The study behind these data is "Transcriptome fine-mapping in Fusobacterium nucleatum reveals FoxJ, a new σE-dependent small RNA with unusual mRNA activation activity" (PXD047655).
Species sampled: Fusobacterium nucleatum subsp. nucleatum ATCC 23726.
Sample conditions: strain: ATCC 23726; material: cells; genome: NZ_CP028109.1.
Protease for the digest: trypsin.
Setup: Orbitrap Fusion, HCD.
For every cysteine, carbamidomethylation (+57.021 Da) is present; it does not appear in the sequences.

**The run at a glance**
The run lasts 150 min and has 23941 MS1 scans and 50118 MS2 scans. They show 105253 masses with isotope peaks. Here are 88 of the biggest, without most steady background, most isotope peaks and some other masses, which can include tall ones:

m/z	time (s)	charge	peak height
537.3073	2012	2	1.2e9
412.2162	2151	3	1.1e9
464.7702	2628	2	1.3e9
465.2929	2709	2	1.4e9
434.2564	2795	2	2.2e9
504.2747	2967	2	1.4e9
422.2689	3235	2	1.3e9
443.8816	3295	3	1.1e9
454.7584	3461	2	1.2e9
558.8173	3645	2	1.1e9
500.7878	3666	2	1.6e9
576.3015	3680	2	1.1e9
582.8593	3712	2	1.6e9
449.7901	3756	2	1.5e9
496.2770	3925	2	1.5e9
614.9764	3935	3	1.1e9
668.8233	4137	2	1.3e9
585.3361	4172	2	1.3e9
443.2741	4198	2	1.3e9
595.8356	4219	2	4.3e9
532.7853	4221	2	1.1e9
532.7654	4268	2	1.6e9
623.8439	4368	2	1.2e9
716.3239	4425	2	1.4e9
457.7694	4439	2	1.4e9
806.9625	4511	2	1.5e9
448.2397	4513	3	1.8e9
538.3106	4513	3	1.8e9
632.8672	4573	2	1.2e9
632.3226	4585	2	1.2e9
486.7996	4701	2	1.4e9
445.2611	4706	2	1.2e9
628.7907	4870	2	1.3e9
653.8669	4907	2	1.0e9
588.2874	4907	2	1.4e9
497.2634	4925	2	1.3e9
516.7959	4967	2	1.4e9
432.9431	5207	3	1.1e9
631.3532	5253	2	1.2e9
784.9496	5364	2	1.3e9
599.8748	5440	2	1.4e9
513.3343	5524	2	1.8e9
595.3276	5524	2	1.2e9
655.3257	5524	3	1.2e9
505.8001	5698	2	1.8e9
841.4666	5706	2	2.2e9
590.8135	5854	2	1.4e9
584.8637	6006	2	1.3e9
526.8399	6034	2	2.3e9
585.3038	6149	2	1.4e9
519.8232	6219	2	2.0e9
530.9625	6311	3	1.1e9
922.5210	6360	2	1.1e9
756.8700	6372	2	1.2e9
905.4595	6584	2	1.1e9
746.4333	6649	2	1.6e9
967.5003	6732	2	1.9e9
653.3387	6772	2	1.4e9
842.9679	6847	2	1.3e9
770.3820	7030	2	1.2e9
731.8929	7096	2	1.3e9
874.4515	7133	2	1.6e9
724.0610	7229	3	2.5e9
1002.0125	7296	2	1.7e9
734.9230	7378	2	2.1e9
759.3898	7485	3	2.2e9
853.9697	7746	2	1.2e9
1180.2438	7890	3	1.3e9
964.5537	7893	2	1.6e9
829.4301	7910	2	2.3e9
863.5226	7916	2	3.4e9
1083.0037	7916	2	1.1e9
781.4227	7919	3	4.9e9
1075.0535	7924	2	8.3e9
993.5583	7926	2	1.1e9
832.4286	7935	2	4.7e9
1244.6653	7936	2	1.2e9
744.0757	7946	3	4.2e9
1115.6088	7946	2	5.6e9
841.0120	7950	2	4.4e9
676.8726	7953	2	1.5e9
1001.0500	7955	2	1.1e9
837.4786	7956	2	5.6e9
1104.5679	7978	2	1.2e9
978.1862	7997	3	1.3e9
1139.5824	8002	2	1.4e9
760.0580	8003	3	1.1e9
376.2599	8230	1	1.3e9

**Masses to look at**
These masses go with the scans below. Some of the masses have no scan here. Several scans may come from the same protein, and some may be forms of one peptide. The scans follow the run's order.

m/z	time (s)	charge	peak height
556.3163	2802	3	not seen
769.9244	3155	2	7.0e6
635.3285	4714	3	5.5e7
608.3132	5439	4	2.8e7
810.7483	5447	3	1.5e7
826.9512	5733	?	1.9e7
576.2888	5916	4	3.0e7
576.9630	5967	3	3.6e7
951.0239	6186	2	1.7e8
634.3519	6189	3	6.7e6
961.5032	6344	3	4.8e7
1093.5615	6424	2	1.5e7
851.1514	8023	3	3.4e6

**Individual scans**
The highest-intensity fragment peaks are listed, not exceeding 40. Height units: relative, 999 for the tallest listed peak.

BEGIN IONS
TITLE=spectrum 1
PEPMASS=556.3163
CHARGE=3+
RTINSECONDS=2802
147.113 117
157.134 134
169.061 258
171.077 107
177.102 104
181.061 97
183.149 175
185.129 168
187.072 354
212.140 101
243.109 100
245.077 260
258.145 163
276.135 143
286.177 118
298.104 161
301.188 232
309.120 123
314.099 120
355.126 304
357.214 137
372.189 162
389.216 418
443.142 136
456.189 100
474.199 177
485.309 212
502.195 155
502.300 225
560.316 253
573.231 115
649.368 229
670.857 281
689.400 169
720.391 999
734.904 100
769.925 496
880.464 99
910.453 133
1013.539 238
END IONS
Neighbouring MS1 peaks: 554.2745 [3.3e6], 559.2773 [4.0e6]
Fragment annotation:
- 560.316: y5
- 1013.539: y10
- 670.857: y13++
- 720.391: y14++
- 769.925: y15++
- 212.140: b4-H2O++
Top hit: KVVNGRPIGADALNSR [probable, 90%]
Protein: Oxidoreductase, 2-nitropropane dioxygenase family protein (HMPREF0397_0307, D5RAS2)

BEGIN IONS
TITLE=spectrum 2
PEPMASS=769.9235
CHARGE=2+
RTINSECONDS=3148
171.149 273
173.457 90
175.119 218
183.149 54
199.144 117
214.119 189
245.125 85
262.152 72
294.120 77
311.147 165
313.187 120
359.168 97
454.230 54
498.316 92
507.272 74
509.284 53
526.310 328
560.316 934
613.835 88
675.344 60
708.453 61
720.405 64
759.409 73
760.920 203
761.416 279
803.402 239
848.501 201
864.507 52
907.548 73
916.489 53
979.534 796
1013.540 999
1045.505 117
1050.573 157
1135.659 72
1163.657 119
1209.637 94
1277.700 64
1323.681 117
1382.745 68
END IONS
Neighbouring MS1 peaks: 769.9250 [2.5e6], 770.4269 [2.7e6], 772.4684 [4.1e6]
Fragment annotation:
- 175.119: y1
- 262.152: y2
- 560.316: y5
- 675.344: y6
- 803.402: y8
- 916.489: y9
- 1013.540: y10
- 507.272: y10++
- 613.835: y12++
- 199.144: b2
- 313.187: b3
- 526.310: b5
- 864.507: b9
- 979.534: b10
- 1050.573: b11
- 1163.657: b12
- 1277.700: b13
- 245.125: y2-NH3
- 359.168: y3-NH3
- 1209.637: y12-NH3
- 1323.681: y13-NH3
- 509.284: b5-NH3
- 171.149: a2
- 498.316: a5
- 1135.659: a12
- 760.920: precursor-H2O++
- 761.416: precursor-NH3++
- 214.119: internal-VN
- 454.230: internal-PIGAD
Top hit: VVNGRPIGADALNSR [secure, 99%]
Protein: Oxidoreductase, 2-nitropropane dioxygenase family protein (HMPREF0397_0307, D5RAS2)

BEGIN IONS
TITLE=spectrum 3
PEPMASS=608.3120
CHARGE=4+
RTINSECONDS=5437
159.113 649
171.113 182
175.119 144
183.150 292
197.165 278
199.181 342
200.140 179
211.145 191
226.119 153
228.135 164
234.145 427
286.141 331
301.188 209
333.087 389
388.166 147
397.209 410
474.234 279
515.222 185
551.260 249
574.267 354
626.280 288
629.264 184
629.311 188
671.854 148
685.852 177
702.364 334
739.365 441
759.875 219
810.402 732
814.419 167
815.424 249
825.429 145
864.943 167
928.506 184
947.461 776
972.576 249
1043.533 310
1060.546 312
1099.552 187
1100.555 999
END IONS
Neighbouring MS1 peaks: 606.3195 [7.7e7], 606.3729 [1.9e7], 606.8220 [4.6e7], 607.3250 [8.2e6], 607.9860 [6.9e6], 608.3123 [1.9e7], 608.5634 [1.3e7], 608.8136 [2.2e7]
Fragment annotation:
- 234.145: y2
- 397.209: y3
- 626.280: y5
- 739.365: y6
- 810.402: y7
- 947.461: y8
- 474.234: y8++
- 1060.546: y9
- 759.875: y13++
- 864.943: y15++
- 574.267: b5
- 702.364: b6
- 629.311: b11++
- 685.852: b12++
- 183.150: internal-PL-CO
- 200.140: internal-NI-CO
- 211.145: internal-PL
- 228.135: internal-NI
- 333.087: internal-CGD
- 388.166: internal-CNI
Top hit: KICGDKPLACNILHALNDYSK [uncertain, 50%] / KICGDKPLACNILHAINDYSK [uncertain, 50%]
Protein: Oxidoreductase, 2-nitropropane dioxygenase family protein (HMPREF0397_0307, D5RAS2)

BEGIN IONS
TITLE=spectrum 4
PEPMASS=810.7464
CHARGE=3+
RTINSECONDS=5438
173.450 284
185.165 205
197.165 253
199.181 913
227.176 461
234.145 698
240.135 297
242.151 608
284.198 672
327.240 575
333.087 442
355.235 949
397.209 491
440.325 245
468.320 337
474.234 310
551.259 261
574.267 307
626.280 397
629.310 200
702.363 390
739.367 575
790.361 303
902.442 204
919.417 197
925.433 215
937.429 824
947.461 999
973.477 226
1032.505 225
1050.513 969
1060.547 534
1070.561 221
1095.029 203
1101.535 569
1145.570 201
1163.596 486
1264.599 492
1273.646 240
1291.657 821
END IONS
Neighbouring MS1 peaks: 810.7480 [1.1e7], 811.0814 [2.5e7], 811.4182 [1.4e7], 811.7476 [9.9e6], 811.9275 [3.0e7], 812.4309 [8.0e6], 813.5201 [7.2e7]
Fragment annotation:
- 234.145: y2
- 397.209: y3
- 626.280: y5
- 739.367: y6
- 947.461: y8
- 474.234: y8++
- 1060.547: y9
- 1095.029: y19++
- 574.267: b5
- 702.363: b6
- 629.310: b11++
- 333.087: internal-CGD
Top hit: KICGDKPLACNILHALNDYSK [uncertain, 50%] / KICGDKPLACNILHAINDYSK [uncertain, 50%]
Protein: Oxidoreductase, 2-nitropropane dioxygenase family protein (HMPREF0397_0307, D5RAS2)

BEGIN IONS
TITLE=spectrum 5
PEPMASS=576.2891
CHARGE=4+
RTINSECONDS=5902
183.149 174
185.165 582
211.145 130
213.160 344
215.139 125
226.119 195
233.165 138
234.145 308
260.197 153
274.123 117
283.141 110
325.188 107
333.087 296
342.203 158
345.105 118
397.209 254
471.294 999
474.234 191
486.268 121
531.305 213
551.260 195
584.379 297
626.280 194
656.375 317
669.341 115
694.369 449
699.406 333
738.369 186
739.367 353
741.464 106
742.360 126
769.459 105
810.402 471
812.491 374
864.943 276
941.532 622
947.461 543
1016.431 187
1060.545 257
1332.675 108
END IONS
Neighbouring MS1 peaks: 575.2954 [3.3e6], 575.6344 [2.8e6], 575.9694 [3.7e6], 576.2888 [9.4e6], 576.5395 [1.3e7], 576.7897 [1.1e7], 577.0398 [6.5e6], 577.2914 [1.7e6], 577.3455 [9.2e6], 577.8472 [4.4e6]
Fragment annotation:
- 234.145: y2
- 397.209: y3
- 626.280: y5
- 739.367: y6
- 810.402: y7
- 947.461: y8
- 474.234: y8++
- 1060.545: y9
- 864.943: y15++
- 274.123: b2
- 669.341: b12-H2O++
- 738.369: b13-NH3++
- 333.087: internal-CGD
Top hit: ICGDKPLACNILHALNDYSK [uncertain, 45%] / ICGDKPLACNILHAINDYSK [uncertain, 45%]
Protein: Oxidoreductase, 2-nitropropane dioxygenase family protein (HMPREF0397_0307, D5RAS2)

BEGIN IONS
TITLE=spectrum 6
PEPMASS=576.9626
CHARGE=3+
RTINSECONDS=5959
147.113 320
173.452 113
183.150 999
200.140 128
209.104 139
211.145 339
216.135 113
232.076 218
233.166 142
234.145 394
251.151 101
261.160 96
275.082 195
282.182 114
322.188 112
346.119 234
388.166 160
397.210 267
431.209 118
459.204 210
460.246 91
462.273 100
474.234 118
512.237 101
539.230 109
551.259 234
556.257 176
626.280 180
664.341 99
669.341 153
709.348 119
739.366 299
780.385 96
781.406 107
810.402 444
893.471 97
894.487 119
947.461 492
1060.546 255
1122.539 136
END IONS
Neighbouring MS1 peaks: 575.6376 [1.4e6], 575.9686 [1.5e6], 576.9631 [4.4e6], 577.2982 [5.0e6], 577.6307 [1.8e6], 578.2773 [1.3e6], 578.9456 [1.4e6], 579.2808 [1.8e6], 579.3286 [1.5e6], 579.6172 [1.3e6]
Fragment annotation:
- 147.113: y1
- 234.145: y2
- 397.210: y3
- 512.237: y4
- 626.280: y5
- 739.366: y6
- 810.402: y7
- 947.461: y8
- 474.234: y8++
- 1060.546: y9
- 211.145: b2
- 282.182: b3
- 556.257: b5
- 669.341: b6
- 460.246: b8++
- 216.135: y2-H2O
- 539.230: b5-NH3
- 183.150: a2
- 209.104: internal-HA
- 232.076: internal-AC
- 251.151: internal-LH
- 275.082: internal-CN
- 322.188: internal-LHA
- 346.119: internal-ACN
- 388.166: internal-CNI
- 459.204: internal-LACN
Top hit: PLACNILHALNDYSK [uncertain, 50%] / PLACNILHAINDYSK [uncertain, 50%]
Protein: Oxidoreductase, 2-nitropropane dioxygenase family protein (HMPREF0397_0307, D5RAS2)

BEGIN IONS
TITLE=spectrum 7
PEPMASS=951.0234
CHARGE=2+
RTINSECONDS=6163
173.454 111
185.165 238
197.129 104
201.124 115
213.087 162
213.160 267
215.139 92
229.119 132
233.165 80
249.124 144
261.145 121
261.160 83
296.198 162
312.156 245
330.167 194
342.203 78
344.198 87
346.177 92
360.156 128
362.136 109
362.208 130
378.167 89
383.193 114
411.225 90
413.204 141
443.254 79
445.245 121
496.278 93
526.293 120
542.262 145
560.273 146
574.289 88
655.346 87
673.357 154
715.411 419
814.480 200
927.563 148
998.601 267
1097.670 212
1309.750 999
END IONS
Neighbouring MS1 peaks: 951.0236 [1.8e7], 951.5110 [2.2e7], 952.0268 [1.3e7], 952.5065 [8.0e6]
Fragment annotation:
- 715.411: y7
- 814.480: y8
- 927.563: y9
- 998.601: y10
- 1097.670: y11
- 1309.750: y13
- 213.160: b2
- 342.203: b3
- 411.225: b4-H2O
- 574.289: b5-H2O
- 185.165: a2
- 197.129: internal-VP
- 201.124: internal-VE-CO
- 213.087: internal-PD
- 229.119: internal-VE
- 312.156: internal-PDV
- 383.193: internal-PDVA
- 496.278: internal-PDVAI
Top hit: LVESYPDVAIVPIVSSGR [probable, 90%]
Protein: Oxidoreductase, 2-nitropropane dioxygenase family protein (HMPREF0397_0307, D5RAS2)

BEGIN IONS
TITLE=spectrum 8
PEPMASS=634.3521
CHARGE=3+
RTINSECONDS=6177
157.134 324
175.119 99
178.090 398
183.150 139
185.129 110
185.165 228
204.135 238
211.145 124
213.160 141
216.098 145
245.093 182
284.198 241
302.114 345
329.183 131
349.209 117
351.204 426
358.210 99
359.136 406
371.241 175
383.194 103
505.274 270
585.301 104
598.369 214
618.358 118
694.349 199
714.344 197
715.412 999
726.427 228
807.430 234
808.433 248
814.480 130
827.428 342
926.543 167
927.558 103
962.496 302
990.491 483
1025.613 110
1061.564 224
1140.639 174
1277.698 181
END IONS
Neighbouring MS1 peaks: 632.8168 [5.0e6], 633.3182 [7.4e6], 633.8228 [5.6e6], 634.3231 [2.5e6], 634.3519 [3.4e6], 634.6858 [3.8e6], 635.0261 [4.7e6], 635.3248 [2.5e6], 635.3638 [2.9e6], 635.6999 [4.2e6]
The same neutral mass as scan 7, at another charge and at about the same time. Shared peaks include that scan's b2, y7, y8 and y9.
Fragment annotation:
- 175.119: y1
- 505.274: y5
- 618.358: y6
- 715.412: y7
- 358.210: y7++
- 814.480: y8
- 927.558: y9
- 213.160: b2
- 185.165: a2
- 284.198: internal-VAI
- 383.194: internal-PDVA
Top hit: LVESYPDVAIVPIVSSGR [probable, 90%]
Protein: Oxidoreductase, 2-nitropropane dioxygenase family protein (HMPREF0397_0307, D5RAS2)
Probable co-eluting peptide: AISQLIHDVSIQNLPVR (3+), giving b2 185.129, y3 371.241, y5 598.369, y6 726.427, y8 926.543, y9 1025.613, y10 1140.639, y11 1277.698

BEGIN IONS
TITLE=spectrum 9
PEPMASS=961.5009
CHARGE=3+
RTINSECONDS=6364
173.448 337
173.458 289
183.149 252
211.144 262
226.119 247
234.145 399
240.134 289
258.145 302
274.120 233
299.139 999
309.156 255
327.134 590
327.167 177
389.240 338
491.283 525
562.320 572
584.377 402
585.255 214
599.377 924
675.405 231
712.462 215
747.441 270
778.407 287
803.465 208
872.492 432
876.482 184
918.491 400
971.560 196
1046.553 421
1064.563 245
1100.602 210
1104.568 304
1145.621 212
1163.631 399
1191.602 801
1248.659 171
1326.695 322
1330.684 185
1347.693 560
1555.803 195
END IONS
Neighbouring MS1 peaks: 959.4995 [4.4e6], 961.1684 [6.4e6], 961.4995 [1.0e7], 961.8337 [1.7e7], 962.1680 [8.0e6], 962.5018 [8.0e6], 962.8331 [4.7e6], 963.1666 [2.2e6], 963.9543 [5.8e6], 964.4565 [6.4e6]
Fragment annotation:
- 234.145: y2
- 491.283: y5
- 562.320: y6
- 675.405: y7
- 803.465: y8
- 918.491: y9
- 1104.568: y10
- 1191.602: y11
- 1347.693: y13
- 327.134: b2
- 1248.659: b11
- 299.139: a2
- 183.149: internal-PI-CO
- 211.144: internal-PI
- 240.134: internal-EK-H2O
- 258.145: internal-EK
- 274.120: internal-SW
Top hit: YYIEKPIVQGGMGVGVSWDQLAGTVSK [probable, 90%]
Protein: Oxidoreductase, 2-nitropropane dioxygenase family protein (HMPREF0397_0307, D5RAS2)
Probable co-eluting peptide: KGSIVVYESTVYPGATEEVCLPILEK (3+), giving y3 389.240, b6 584.377, y5 599.377, y6 712.462, b7 747.441, y7 872.492, b8 876.482, y8 971.560, b10 1064.563, y9 1100.602, b11 1163.631, b12 1326.695, y14 1555.803

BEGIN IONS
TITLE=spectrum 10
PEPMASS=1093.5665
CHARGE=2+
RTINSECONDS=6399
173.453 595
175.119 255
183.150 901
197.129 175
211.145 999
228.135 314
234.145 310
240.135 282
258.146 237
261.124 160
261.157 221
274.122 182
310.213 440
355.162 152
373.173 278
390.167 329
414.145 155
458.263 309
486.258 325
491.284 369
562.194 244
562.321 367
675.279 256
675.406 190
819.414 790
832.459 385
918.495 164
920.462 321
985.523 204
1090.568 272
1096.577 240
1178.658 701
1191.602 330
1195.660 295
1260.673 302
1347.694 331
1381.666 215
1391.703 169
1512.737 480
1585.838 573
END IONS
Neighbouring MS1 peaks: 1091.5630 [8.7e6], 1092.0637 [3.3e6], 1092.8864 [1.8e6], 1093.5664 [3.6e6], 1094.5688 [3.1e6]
Compared with scan 9, the neutral mass is about 696.36 Da lighter. The peaks in common include that scan's y2, y5, y6, y7, y9, y11 and y13.
Fragment annotation:
- 234.145: y2
- 491.284: y5
- 562.321: y6
- 675.406: y7
- 918.495: y9
- 1191.602: y11
- 1347.694: y13
- 211.145: b2
- 310.213: b3
- 183.150: a2
- 240.135: internal-GTV-H2O
- 258.146: internal-GTV
Top hit: PIVQGGMGVGVSWDQLAGTVSK [probable, 90%]
Protein: Oxidoreductase, 2-nitropropane dioxygenase family protein (HMPREF0397_0307, D5RAS2)

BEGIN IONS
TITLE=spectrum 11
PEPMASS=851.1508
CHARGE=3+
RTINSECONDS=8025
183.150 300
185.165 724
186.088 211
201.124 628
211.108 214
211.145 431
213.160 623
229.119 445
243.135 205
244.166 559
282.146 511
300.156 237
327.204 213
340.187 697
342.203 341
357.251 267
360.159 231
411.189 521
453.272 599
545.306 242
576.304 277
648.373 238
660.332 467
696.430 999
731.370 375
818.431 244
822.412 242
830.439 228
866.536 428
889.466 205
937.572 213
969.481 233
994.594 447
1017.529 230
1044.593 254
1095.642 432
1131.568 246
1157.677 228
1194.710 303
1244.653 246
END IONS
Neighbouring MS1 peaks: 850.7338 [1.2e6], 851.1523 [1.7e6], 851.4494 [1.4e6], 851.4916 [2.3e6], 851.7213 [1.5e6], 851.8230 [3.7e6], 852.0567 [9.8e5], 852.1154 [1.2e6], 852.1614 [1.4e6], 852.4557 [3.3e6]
Fragment annotation:
- 244.166: y2
- 357.251: y3
- 696.430: y6
- 866.536: y8
- 937.572: y9
- 994.594: y10
- 1095.642: y11
- 1194.710: y12
- 213.160: b2
- 342.203: b3
- 576.304: b5
- 818.431: b7
- 889.466: b8
- 1017.529: b10
- 1131.568: b11
- 1244.653: b12
- 185.165: a2
- 183.150: internal-LP-CO
- 186.088: internal-AN
- 201.124: internal-VT
- 211.108: internal-VE-H2O
- 211.145: internal-LP
- 229.119: internal-VE
- 243.135: internal-LE
- 340.187: internal-PLE
- 453.272: internal-LPLE
Top hit: IVEYALEAGANIIVTGAGLPLELPK [secure, 99%]
Protein: Oxidoreductase, 2-nitropropane dioxygenase family protein (HMPREF0397_0307, D5RAS2)

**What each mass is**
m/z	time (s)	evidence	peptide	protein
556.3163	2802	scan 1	KVVNGRPIGADALNSR	Oxidoreductase, 2-nitropropane dioxygenase family protein (D5RAS2)
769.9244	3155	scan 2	VVNGRPIGADALNSR	Oxidoreductase, 2-nitropropane dioxygenase family protein (D5RAS2)
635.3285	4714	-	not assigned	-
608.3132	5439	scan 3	KICGDKPLACNILHALNDYSK (I or L uncertain)	Oxidoreductase, 2-nitropropane dioxygenase family protein (D5RAS2)
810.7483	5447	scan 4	KICGDKPLACNILHALNDYSK (I or L uncertain)	Oxidoreductase, 2-nitropropane dioxygenase family protein (D5RAS2)
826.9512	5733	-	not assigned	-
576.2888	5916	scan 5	ICGDKPLACNILHALNDYSK (I or L uncertain)	Oxidoreductase, 2-nitropropane dioxygenase family protein (D5RAS2)
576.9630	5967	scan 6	PLACNILHALNDYSK (I or L uncertain)	Oxidoreductase, 2-nitropropane dioxygenase family protein (D5RAS2)
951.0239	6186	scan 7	LVESYPDVAIVPIVSSGR	Oxidoreductase, 2-nitropropane dioxygenase family protein (D5RAS2)
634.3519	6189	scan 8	LVESYPDVAIVPIVSSGR	Oxidoreductase, 2-nitropropane dioxygenase family protein (D5RAS2)
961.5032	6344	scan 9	YYIEKPIVQGGMGVGVSWDQLAGTVSK	Oxidoreductase, 2-nitropropane dioxygenase family protein (D5RAS2)
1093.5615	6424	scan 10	PIVQGGMGVGVSWDQLAGTVSK	Oxidoreductase, 2-nitropropane dioxygenase family protein (D5RAS2)
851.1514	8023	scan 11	IVEYALEAGANIIVTGAGLPLELPK	Oxidoreductase, 2-nitropropane dioxygenase family protein (D5RAS2)

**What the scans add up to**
- Scans 1, 2, 3, 4, 5, 6, 7, 8, 9, 10 and 11: 9 peptides of Oxidoreductase, 2-nitropropane dioxygenase family protein (HMPREF0397_0307, D5RAS2). These scans cover residues 12-38, 61-76 and 88-151 of its 382 residues.